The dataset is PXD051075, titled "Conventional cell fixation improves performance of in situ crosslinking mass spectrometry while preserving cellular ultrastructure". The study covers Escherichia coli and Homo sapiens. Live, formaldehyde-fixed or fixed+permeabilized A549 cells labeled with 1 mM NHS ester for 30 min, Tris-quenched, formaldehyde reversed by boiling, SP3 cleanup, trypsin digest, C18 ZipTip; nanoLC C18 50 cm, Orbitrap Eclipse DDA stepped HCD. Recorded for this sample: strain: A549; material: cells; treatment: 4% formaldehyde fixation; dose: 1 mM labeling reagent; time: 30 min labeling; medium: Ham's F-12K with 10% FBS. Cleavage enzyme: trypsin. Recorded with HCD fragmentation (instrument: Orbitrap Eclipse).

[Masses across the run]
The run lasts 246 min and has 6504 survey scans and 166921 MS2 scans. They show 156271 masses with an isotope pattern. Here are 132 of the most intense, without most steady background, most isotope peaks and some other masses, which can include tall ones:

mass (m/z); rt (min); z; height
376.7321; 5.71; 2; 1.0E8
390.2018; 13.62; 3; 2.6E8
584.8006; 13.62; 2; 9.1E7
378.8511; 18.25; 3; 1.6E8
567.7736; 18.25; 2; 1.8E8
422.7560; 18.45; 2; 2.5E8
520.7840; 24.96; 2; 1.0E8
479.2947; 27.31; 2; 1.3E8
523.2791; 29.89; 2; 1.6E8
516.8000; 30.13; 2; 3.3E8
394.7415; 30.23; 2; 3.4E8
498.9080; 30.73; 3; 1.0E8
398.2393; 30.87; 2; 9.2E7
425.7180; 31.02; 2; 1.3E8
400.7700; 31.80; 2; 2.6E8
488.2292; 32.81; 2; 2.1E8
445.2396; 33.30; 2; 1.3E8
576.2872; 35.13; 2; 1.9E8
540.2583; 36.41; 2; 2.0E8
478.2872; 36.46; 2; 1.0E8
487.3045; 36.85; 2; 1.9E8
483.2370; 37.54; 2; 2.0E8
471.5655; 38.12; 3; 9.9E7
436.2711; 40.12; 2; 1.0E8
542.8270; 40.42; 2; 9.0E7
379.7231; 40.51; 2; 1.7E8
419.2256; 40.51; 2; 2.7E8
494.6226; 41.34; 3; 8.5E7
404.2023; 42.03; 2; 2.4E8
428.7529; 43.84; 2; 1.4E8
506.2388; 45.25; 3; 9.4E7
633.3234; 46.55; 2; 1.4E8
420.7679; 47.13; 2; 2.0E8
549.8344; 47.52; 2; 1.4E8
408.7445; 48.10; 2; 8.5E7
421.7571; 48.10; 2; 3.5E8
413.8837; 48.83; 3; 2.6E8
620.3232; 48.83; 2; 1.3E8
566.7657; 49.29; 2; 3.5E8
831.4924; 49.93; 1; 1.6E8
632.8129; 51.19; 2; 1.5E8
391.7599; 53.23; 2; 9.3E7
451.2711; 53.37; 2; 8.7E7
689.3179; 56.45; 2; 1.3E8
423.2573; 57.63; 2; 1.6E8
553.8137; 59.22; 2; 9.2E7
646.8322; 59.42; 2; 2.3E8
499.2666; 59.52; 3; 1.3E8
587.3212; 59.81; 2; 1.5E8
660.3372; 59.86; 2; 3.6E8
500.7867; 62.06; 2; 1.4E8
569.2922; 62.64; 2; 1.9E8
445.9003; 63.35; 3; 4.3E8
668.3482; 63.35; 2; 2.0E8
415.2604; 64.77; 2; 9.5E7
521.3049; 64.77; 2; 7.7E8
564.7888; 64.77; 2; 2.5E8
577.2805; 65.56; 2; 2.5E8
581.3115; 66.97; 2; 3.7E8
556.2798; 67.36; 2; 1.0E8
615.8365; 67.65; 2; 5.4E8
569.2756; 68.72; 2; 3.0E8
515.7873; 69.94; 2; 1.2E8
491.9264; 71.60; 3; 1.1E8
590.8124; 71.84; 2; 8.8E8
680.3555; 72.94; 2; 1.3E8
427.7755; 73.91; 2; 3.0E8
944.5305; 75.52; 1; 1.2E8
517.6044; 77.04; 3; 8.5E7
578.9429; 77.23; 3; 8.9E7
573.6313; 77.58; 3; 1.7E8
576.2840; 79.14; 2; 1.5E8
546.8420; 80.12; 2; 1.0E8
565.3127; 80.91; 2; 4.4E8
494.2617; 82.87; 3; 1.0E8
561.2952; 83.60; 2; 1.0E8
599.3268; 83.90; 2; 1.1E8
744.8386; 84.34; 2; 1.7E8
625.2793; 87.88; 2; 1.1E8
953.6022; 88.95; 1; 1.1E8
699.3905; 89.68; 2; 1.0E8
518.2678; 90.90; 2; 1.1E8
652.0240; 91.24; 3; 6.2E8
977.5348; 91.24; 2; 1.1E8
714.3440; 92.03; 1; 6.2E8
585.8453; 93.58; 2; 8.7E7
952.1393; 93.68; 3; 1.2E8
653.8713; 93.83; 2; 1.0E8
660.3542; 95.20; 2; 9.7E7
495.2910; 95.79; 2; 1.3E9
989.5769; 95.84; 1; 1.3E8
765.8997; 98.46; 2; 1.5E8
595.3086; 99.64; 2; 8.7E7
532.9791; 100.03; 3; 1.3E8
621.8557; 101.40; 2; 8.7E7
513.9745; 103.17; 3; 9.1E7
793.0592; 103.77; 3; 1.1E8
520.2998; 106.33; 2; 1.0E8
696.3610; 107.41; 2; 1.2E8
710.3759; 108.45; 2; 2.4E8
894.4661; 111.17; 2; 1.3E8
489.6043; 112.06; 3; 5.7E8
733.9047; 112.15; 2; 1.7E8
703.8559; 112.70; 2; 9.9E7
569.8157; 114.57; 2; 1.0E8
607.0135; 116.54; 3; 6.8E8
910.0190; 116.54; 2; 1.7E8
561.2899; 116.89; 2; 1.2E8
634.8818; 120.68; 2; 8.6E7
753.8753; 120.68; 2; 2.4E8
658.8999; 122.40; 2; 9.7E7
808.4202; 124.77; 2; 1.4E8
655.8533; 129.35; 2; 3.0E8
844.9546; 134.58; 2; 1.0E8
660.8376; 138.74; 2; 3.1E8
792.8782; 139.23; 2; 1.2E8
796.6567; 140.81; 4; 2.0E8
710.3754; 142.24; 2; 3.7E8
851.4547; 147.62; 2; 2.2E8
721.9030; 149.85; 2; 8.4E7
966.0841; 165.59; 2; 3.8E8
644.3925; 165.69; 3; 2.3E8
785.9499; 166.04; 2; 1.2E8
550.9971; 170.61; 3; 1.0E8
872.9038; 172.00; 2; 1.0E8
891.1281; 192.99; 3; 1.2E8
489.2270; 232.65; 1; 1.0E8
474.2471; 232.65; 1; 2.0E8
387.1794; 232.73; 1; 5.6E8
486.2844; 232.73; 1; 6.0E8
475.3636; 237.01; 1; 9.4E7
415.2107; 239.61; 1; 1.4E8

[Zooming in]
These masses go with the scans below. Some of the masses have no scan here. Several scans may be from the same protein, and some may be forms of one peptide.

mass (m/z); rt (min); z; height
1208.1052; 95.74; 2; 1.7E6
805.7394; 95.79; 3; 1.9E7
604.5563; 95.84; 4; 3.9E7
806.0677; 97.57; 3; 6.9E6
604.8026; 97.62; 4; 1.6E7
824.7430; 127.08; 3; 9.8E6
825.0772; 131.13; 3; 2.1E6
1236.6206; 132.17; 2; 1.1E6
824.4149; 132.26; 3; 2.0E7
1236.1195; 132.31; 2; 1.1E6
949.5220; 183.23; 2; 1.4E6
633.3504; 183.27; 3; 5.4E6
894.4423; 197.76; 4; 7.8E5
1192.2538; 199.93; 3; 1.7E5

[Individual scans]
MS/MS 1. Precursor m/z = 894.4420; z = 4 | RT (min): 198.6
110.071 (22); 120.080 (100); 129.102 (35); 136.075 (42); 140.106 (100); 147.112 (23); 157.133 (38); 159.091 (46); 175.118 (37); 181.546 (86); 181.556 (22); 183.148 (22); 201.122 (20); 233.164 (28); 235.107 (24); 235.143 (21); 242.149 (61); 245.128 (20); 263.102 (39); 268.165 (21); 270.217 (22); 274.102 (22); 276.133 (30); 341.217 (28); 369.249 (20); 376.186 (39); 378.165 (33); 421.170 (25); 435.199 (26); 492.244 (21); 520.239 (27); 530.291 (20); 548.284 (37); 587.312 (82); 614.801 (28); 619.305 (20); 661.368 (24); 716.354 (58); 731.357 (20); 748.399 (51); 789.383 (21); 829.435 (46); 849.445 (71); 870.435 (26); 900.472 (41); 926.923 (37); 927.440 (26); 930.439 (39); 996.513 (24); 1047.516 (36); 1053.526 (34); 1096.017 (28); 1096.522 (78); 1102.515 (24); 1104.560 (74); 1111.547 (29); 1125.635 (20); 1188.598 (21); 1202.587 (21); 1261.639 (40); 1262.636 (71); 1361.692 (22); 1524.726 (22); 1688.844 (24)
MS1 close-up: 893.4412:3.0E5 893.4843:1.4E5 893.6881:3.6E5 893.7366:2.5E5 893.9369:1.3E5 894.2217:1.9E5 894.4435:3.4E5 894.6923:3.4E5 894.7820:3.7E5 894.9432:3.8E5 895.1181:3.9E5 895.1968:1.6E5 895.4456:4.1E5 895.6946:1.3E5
First choice: K[Propionyl]LADQC[Carbamidomethyl]TGLQGFLVFHSFGGGTGSGFTSLLMER
Assignment confidence: long shot
Other candidates: [Propionyl]-KLADQC[Carbamidomethyl]TGLQGFLVFHSFGGGTGSGFTSLLMER - long shot
From: Tubulin alpha-1B chain (TUBA1B, P68363) (or a close relative), if the peptide is right
Fragment matches under the best match: 120.080: Imm-F, 849.445: y7, 748.399: y6, 930.439: b8, 157.133: a1, 175.118: y1, 548.284: y4, 1047.516: b30+++, 1053.526: y9, 614.801: b11++, 435.199: y3, 661.368: y5, 996.513: y8, 270.217: a2, 110.071: Imm-H, 1202.587: y23++, 369.249: b3

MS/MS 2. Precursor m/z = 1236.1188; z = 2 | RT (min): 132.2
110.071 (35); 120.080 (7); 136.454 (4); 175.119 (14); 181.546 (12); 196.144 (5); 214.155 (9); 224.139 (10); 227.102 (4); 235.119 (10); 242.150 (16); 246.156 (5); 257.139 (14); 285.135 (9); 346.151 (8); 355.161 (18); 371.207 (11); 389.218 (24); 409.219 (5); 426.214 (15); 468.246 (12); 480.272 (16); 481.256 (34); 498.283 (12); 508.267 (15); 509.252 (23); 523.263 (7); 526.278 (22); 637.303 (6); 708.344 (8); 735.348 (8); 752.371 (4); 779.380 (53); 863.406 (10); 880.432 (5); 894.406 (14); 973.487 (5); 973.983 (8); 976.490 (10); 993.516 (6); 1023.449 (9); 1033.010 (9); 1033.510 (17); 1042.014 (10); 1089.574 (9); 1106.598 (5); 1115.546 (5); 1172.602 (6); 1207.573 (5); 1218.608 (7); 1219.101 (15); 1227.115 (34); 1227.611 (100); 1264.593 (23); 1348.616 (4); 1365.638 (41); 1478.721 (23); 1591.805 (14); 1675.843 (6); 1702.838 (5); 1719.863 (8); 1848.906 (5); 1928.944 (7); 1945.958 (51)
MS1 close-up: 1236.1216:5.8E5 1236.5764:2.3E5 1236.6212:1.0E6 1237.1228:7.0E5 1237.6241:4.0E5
First choice: QLFHPEQLITGK[Propionyl]EDAANNYAR
Assignment confidence: very likely
From: Tubulin alpha-1B chain (TUBA1B, P68363) (or a close relative)
Fragment matches: 1227.611: precursor-NH3++, 779.380: y7, 1945.958: y17, 1365.638: y12, 110.071: Imm-H, 1227.115: precursor-H2O++, 389.218: b3, 1264.593: y11, 509.252: b4-NH3, 1478.721: y13, 526.278: b4, 355.161: int(PEQ), 1033.510: y18-H2O++ M+1, 242.150: b2, 508.267: b4-H2O, 257.139: int(FH-CO), 1591.805: y14, 894.406: y8, 175.119: y1, 468.246: int(PEQL), 498.283: a4, 371.207: b3-H2O, 1042.014: y18++, 235.119: int(HP), 976.490: b8-NH3, 224.139: b2-H2O, 863.406: b7-NH3, 285.135: int(FH), 1023.449: y9, 1033.010: y18-H2O++, 1089.574: b9-NH3, 214.155: a2, 1719.863: y15, 708.344: y6, 735.348: b6-NH3, 973.983: y17++ M+1, 120.080: Imm-F, 523.263: y4, 1928.944: y17-NH3, 637.303: y5, 1675.843: b14-NH3, 993.516: b8, 1106.598: b9, 1207.573: y10, 1115.546: y19++, 409.219: y3, 246.156: y2, 880.432: b7, 1702.838: y15-NH3, 973.487: y17++, 1848.906: y16, 1348.616: y12-NH3, 227.102: int(PE), 752.371: b6

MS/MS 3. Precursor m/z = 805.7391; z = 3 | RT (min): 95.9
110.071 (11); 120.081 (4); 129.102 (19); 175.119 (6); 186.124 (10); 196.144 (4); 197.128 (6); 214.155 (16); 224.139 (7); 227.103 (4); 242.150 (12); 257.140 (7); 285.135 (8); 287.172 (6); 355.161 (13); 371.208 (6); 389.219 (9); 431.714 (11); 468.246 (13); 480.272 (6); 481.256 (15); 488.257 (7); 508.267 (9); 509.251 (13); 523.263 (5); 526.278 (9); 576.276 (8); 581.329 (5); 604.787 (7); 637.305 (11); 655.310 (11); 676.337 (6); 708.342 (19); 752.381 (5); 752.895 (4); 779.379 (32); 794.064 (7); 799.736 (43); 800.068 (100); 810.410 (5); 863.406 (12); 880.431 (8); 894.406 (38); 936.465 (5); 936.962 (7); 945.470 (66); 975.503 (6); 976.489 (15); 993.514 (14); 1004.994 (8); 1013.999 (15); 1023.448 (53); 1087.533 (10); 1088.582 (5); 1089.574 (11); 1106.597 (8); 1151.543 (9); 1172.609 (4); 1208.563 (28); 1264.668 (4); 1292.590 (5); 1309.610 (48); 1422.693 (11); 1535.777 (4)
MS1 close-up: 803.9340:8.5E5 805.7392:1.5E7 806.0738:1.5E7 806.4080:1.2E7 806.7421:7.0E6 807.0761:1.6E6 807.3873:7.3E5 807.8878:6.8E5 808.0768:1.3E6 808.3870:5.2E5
Compared with scan 2, the neutral mass is about 56.03 Da lighter. Recurring here: scan 2's b9, y1, y4, y5, y6, y7, y8 and y9. Shifted by that mass: scan 2's y10 to 1151.543, y11 to 1208.563, y12 to 1309.610, y13 to 1422.693, y14 to 1535.777.
First choice: QLFHPEQLITGKEDAANNYAR
Assignment confidence: near certain
From: Tubulin alpha-1B chain (TUBA1B, P68363) (or a close relative)
Fragment matches: 800.068: precursor-NH3+++, 945.470: y17++, 1023.448: y9, 1309.610: y12, 799.736: precursor-H2O+++, 894.406: y8, 779.379: y7, 1208.563: y11, 708.342: y6, 214.155: a2, 976.489: b8-NH3, 1013.999: y18++, 993.514: b8, 355.161: int(PEQ), 509.251: b4-NH3, 468.246: int(PEQL), 242.150: b2, 863.406: b7-NH3, 1422.693: y13, 655.310: y12++, 1089.574: b9-NH3, 110.071: Imm-H, 431.714: b7-H2O++, 637.305: y5, 1087.533: y19++, 186.124: int(GK), 508.267: b4-H2O, 389.219: b3, 526.278: b4, 1151.543: y10, 1004.994: y18-H2O++, 285.135: int(FH), 880.431: b7, 576.276: y10++, 1106.597: b9, 936.962: y17-NH3++, 604.787: y11++, 488.257: b8-H2O++, 257.140: int(FH-CO), 224.139: b2-H2O, 371.208: b3-H2O, 175.119: y1, 287.172: int(TGK), 975.503: b8-H2O, 676.337: y18+++, 936.465: y17-H2O++, 581.329: int(PEQLI), 523.263: y4, 1088.582: b9-H2O, 810.410: b14-NH3++, 1292.590: y12-NH3, 1535.777: y14, 752.895: b13-NH3++, 120.081: Imm-F, 1264.668: b11, 227.103: int(PE)

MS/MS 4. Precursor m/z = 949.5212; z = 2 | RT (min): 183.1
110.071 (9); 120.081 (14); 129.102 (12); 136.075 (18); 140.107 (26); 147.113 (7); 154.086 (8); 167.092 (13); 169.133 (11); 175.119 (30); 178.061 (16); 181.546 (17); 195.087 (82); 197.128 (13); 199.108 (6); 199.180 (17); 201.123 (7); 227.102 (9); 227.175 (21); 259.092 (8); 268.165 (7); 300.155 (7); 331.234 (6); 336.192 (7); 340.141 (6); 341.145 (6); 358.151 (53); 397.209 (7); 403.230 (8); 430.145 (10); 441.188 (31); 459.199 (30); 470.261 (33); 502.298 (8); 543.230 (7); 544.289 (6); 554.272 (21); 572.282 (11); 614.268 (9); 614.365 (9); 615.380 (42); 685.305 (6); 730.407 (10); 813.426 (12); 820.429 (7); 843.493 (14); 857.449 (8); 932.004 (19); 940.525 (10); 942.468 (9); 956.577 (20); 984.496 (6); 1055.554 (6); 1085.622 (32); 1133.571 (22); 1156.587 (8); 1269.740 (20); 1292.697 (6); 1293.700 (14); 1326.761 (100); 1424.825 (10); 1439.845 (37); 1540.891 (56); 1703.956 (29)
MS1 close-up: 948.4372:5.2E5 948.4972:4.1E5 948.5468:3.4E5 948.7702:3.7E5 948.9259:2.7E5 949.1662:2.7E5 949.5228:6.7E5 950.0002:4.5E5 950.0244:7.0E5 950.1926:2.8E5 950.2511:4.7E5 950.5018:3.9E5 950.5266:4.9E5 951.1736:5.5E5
First choice: GHYTIGK[Propionyl]EIIDLVLDR
Assignment confidence: very likely
From: Tubulin alpha-1B chain (TUBA1B, P68363) (or a close relative)
Fragment matches: 1326.761: y11, 195.087: b2, 1540.891: y13, 358.151: b3, 615.380: y5, 1439.845: y12, 1085.622: y9, 441.188: b4-H2O, 175.119: y1, 459.199: b4, 1703.956: y14, 227.175: int(II), 554.272: b5-H2O, 956.577: y8, 1269.740: y10, 136.075: Imm-Y, 199.180: int(II-CO), 843.493: y7, 167.092: a2, 813.426: b7, 572.282: b5, 940.525: precursor-H2O++, 730.407: y6, 942.468: b8, 110.071: Imm-H, 403.230: y3, 502.298: y4, 544.289: a5, 340.141: b3-H2O, 1055.554: b9

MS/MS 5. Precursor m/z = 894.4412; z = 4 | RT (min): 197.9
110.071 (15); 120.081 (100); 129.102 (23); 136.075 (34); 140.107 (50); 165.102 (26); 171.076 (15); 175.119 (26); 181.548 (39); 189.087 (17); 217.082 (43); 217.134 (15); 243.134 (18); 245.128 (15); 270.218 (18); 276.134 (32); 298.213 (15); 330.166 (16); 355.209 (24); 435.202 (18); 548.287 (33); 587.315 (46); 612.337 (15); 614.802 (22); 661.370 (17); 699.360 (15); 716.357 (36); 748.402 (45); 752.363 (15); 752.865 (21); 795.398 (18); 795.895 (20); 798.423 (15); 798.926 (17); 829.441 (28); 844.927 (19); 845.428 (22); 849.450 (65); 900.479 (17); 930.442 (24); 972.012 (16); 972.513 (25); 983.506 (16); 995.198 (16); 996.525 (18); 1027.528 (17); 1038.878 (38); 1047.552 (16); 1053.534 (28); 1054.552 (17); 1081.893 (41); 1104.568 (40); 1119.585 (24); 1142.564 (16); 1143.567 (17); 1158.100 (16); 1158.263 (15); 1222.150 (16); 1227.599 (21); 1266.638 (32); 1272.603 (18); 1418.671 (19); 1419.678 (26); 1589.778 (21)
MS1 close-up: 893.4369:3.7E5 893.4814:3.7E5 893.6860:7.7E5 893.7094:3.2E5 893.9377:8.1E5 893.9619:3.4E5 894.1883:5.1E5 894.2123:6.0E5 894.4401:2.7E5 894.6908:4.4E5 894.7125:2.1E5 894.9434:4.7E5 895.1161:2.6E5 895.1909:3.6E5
First choice: K[Propionyl]LADQC[Carbamidomethyl]TGLQGFLVFHSFGGGTGSGFTSLLMER
Assignment confidence: long shot
From: Tubulin alpha-1B chain (TUBA1B, P68363) (or a close relative), if the peptide is right
Fragment matches: 120.081: Imm-F, 849.450: y7, 748.402: y6, 548.287: y4, 1266.638: y24++, 1053.534: y9, 175.119: y1, 930.442: b8, 614.802: b11++, 270.218: a2, 435.202: y3, 996.525: y8, 661.370: y5, 110.071: Imm-H, 298.213: b2, 612.337: b5

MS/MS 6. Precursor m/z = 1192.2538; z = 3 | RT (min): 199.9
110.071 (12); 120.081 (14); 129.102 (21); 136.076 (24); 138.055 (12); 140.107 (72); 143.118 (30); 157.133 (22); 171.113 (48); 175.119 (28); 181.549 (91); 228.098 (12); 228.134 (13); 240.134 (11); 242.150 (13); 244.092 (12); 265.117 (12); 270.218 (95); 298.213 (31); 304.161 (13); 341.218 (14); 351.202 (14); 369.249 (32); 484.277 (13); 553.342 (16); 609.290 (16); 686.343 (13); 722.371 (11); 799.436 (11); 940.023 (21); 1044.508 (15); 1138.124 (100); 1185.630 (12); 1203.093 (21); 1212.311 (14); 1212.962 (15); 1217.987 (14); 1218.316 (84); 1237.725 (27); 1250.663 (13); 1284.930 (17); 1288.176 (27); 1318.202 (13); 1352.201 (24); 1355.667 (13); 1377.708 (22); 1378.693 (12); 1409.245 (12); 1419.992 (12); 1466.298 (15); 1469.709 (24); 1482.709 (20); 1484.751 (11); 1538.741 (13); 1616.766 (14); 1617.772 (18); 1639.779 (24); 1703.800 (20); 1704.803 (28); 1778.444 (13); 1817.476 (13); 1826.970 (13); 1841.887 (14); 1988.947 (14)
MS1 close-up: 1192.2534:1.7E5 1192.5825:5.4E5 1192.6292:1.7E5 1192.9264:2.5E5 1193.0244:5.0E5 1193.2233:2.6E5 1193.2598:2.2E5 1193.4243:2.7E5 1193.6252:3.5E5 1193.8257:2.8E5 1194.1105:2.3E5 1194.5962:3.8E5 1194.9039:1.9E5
First choice: K[Propionyl]LADQC[Carbamidomethyl]TGLQGFLVFHSFGGGTGSGFTSLLMER
Assignment confidence: toss-up
From: Tubulin alpha-1B chain (TUBA1B, P68363) (or a close relative), if the peptide is right
Fragment matches: 270.218: a2, 369.249: b3, 298.213: b2, 1704.803: y17 M+1, 175.119: y1, 1469.709: y15, 157.133: a1, 1703.800: y17, 1617.772: y16 M+1, 1616.766: y16, 120.081: Imm-F, 304.161: y2, 484.277: b4, 1355.667: y13, 110.071: Imm-H

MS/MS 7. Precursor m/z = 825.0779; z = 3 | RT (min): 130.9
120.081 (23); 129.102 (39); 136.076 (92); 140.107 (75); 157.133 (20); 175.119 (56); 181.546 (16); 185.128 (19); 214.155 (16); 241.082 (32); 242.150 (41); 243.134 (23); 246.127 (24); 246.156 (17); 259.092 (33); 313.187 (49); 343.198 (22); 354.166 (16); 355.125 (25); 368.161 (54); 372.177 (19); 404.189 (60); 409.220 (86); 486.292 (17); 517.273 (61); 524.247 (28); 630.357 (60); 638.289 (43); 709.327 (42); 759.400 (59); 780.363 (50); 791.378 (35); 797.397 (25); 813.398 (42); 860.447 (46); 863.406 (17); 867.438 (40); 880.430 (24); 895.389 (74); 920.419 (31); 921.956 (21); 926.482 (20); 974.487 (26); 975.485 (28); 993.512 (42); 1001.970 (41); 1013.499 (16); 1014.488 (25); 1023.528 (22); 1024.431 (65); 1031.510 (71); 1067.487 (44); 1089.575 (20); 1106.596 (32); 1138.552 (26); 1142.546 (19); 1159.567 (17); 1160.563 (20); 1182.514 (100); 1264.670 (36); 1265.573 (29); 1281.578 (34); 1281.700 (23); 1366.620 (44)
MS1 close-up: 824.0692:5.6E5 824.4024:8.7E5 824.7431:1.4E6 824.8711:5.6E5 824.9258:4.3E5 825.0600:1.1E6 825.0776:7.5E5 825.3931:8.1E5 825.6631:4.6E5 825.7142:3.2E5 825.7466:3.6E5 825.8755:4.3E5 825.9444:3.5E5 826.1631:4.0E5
First choice: QLFHPEQLITGK[Carboxymethyl]EDAANNYAR
Assignment confidence: long shot
From: Tubulin alpha-1B chain (TUBA1B, P68363) (or a close relative), if the peptide is right
Fragment matches: 136.076: Imm-Y, 409.220: y3, 175.119: y1, 993.512: b8, 242.150: b2, 1264.670: b11, 1106.596: b9, 797.397: y14++, 880.430: b7, 120.081: Imm-F, 1089.575: b9-NH3, 246.156: y2, 863.406: b7-NH3, 214.155: a2

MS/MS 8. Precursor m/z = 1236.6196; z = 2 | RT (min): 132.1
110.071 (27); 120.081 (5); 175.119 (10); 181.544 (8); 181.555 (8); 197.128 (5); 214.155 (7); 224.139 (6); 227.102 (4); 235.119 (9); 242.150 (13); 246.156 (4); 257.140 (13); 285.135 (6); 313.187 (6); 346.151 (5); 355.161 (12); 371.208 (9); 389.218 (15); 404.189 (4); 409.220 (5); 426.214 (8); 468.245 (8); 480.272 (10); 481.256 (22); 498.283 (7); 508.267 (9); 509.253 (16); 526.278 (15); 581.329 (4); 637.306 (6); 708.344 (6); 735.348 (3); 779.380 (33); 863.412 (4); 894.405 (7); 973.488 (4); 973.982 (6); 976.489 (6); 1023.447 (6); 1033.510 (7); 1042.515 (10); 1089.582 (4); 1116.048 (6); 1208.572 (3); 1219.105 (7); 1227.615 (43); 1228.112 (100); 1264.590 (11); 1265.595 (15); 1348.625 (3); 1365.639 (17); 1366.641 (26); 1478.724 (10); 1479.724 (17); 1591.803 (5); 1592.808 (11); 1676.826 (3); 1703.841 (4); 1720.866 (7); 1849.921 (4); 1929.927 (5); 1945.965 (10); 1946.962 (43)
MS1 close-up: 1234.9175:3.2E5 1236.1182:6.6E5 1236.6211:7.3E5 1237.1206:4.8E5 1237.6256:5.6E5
Relative to scan 2, the neutral mass is about 1.00 Da heavier. Shared peaks include scan 2's y6, y7, y8, y9, y11, y12, y13 and y14. Moved by the same mass, divided by the ion's charge: scan 2's y15 to 1720.866, y17 to 1946.962, y17++ to 973.982, y18++ to 1042.515, y19++ to 1116.048.
First choice: QLFHPEQ[Deamidated]LITGK[Propionyl]EDAANNYAR
Assignment confidence: likely
Other candidates: QLFHPEQLITGK[Propionyl]EDAANNYAR with an M+1 precursor - long shot
From: Tubulin alpha-1B chain (TUBA1B, P68363) (or a close relative)
Fragment matches under the best match: 1228.112: precursor-NH3++, 1946.962: y17, 1227.615: precursor-H2O++, 779.380: y7, 110.071: Imm-H, 1366.641: y12 M+1, 1365.639: y12, 1479.724: y13 M+1, 509.253: b4-NH3, 1265.595: y11 M+1, 389.218: b3, 526.278: b4, 242.150: b2, 257.140: int(FH-CO), 1264.590: y11, 1042.515: y18++, 1478.724: y13, 175.119: y1, 371.208: b3-H2O, 508.267: b4-H2O, 235.119: int(HP), 894.405: y8, 1720.866: y15, 214.155: a2, 498.283: a4, 1033.510: y18-H2O++, 224.139: b2-H2O, 637.306: y5, 973.982: y17++, 976.489: b8-H2O, 1023.447: y9, 285.135: int(FH), 708.344: y6, 1116.048: y19++, 1591.803: y14, 409.220: y3, 1929.927: y17-NH3, 120.081: Imm-F, 863.412: b7-H2O, 1703.841: y15-NH3, 246.156: y2, 1089.582: b9-H2O, 227.102: int(PE), 1676.826: b14-NH3, 1348.625: y12-NH3, 735.348: b6-NH3

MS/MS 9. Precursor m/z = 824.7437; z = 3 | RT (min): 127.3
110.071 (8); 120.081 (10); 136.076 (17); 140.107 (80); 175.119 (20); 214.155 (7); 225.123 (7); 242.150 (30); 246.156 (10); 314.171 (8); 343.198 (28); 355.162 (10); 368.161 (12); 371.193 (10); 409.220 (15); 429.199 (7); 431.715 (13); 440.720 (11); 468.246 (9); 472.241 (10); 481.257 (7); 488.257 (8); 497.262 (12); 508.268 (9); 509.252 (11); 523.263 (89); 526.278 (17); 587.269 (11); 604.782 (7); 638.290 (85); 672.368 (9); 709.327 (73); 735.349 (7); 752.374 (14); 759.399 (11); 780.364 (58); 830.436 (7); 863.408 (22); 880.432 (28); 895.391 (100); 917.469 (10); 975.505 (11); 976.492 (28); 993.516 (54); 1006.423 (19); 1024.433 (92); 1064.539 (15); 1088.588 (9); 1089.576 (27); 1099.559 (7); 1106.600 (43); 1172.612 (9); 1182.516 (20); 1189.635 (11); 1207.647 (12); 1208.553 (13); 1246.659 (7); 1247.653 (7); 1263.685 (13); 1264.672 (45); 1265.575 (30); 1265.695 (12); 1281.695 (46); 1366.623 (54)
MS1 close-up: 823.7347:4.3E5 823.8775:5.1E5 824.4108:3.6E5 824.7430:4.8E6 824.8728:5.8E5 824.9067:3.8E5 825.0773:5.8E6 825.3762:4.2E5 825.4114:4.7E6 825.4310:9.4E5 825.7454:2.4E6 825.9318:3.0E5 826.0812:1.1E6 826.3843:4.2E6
Compared with scan 3, this peptide measures about 57.01 Da heavier. Recurring here: that scan's b2, b4, b7, b8, b9, b11, y1 and y4. Moved by the same mass, divided by the ion's charge: that scan's y10++ to 604.782, y12 to 1366.623.
First choice: QLFHPEQLITGK[Carbamidomethyl]EDAANNYAR
Assignment confidence: likely
From: Tubulin alpha-1B chain (TUBA1B, P68363) (or a close relative), if the peptide is right
Fragment matches: 523.263: y4, 1366.623: y12, 993.516: b8, 1264.672: b11, 1106.600: b9, 242.150: b2, 880.432: b7, 976.492: b8-NH3, 1089.576: b9-NH3, 863.408: b7-NH3, 175.119: y1, 1006.423: y9-NH3, 526.278: b4, 136.076: Imm-Y, 409.220: y3, 752.374: b6, 431.715: b7-H2O++, 497.262: b8++, 1207.647: b10, 509.252: b4-NH3, 440.720: b7++, 1189.635: b10-H2O, 246.156: y2, 371.193: int(EQL), 355.162: int(PEQ), 120.081: Imm-F, 508.268: b4-H2O, 1088.588: b9-H2O, 468.246: int(PEQL), 488.257: b8-H2O++, 110.071: Imm-H, 214.155: a2, 225.123: b2-NH3, 735.349: b6-NH3, 1247.653: b11-NH3, 604.782: y10++, 1246.659: b11-H2O

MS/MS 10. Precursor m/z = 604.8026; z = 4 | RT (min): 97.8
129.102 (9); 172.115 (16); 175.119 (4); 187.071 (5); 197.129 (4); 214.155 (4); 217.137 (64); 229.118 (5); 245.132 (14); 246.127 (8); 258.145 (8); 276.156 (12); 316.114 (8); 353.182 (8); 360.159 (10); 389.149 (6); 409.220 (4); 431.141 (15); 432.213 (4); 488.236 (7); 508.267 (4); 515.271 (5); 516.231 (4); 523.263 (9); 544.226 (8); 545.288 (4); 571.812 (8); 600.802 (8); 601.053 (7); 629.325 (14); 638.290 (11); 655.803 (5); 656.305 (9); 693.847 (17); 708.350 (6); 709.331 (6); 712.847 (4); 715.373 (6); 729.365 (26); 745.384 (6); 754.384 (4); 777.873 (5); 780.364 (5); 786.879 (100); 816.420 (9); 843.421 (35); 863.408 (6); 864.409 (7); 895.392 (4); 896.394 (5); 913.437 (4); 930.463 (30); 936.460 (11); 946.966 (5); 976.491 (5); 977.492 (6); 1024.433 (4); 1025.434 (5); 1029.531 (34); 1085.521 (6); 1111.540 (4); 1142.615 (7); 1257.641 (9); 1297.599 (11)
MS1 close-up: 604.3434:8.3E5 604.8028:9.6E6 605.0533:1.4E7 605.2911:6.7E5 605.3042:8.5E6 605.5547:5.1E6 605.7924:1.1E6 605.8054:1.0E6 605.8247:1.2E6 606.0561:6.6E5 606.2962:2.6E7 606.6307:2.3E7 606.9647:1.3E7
Compared with scan 3, this peptide measures about 0.99 Da heavier. The peaks in common include that scan's y1 and y4. Moved by the same mass: that scan's y5 to 638.290, y6 to 709.331, y7 to 780.364, y8 to 895.392, y9 to 1024.433.
First choice: QLFHPEQLITGKEDAAN[Deamidated]NYAR
Assignment confidence: very likely
Other candidates: QLFHPEQLITGKEDAANN[Deamidated]YAR - long shot
From: Tubulin alpha-1B chain (TUBA1B, P68363) (or a close relative)
Fragment matches under the best match: 638.290: y5, 523.263: y4, 709.331: y6, 863.408: b7-NH3, 977.492: b8-NH3 M+1, 976.491: b8-NH3, 655.803: y12++, 780.364: y7, 508.267: b4-H2O, 175.119: y1, 895.392: y8, 1024.433: y9, 545.288: b9-NH3++, 409.220: y3, 214.155: a2

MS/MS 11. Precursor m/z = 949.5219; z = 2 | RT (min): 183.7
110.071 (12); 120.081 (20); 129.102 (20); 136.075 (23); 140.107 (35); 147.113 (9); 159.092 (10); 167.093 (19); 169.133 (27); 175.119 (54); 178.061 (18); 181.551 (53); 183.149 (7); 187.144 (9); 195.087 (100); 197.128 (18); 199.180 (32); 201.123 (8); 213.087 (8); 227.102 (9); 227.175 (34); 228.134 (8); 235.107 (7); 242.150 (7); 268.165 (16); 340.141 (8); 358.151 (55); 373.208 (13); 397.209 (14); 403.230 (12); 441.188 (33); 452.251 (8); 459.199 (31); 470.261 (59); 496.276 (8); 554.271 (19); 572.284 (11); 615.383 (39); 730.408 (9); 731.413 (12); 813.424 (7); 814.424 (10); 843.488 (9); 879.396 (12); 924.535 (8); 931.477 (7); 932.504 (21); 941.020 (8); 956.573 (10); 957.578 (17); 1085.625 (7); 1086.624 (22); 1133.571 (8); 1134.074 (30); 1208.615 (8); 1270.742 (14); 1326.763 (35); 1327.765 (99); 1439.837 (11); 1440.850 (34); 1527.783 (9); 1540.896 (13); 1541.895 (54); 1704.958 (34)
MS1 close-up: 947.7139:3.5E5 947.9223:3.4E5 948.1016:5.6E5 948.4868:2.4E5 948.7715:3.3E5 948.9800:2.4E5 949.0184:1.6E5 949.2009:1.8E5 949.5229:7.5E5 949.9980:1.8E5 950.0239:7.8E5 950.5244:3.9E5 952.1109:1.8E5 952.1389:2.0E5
Same precursor as scan 4. Recurring here: that scan's y5, y6, y7, y8, y9, y11, y12 and y13.
First choice: GHYTIGK[Propionyl]EIIDLVLDR
Assignment confidence: very likely
From: Tubulin alpha-1B chain (TUBA1B, P68363) (or a close relative)
Fragment matches: 195.087: b2, 358.151: b3, 175.119: y1, 615.383: y5, 1326.763: y11, 441.188: b4-H2O, 459.199: b4, 136.075: Imm-Y, 167.093: a2, 554.271: b5-H2O, 1540.896: y13, 403.230: y3, 110.071: Imm-H, 1439.837: y12, 572.284: b5, 956.573: y8, 843.488: y7, 730.408: y6, 340.141: b3-H2O, 813.424: b7, 1085.625: y9

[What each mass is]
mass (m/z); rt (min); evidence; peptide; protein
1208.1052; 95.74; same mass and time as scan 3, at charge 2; QLFHPEQLITGKEDAANNYAR; TUBA1B (or a close relative)
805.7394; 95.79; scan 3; QLFHPEQLITGKEDAANNYAR; TUBA1B (or a close relative)
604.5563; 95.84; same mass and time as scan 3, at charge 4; QLFHPEQLITGKEDAANNYAR; TUBA1B (or a close relative)
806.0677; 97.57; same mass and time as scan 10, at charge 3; QLFHPEQLITGKEDAAN[Deamidated]NYAR (site uncertain); TUBA1B (or a close relative)
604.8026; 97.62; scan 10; QLFHPEQLITGKEDAAN[Deamidated]NYAR (site uncertain); TUBA1B (or a close relative)
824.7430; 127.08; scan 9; QLFHPEQLITGK[Carbamidomethyl]EDAANNYAR (uncertain); TUBA1B (or a close relative), if the peptide is right
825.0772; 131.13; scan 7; QLFHPEQLITGK[Carboxymethyl]EDAANNYAR (only a guess); TUBA1B (or a close relative), if the peptide is right
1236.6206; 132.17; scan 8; QLFHPEQ[Deamidated]LITGK[Propionyl]EDAANNYAR (uncertain); TUBA1B (or a close relative)
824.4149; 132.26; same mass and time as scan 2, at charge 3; QLFHPEQLITGK[Propionyl]EDAANNYAR; TUBA1B (or a close relative)
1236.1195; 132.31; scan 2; QLFHPEQLITGK[Propionyl]EDAANNYAR; TUBA1B (or a close relative)
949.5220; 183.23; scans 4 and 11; GHYTIGK[Propionyl]EIIDLVLDR; TUBA1B (or a close relative)
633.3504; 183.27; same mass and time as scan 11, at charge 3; GHYTIGK[Propionyl]EIIDLVLDR; TUBA1B (or a close relative)
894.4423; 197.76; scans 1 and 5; K[Propionyl]LADQC[Carbamidomethyl]TGLQGFLVFHSFGGGTGSGFTSLLMER (only a guess); TUBA1B (or a close relative), if the peptide is right
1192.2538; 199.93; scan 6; K[Propionyl]LADQC[Carbamidomethyl]TGLQGFLVFHSFGGGTGSGFTSLLMER (only a guess); TUBA1B (or a close relative), if the peptide is right

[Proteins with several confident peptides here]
- Scans 2, 3, 4, 8, 10 and 11: 2 peptides of Tubulin alpha-1B chain (TUBA1B, P68363). These scans cover residues 85-121 of its 451 residues. Each could also come from a close relative. Scans 1, 5, 6, 7 and 9 may belong here too.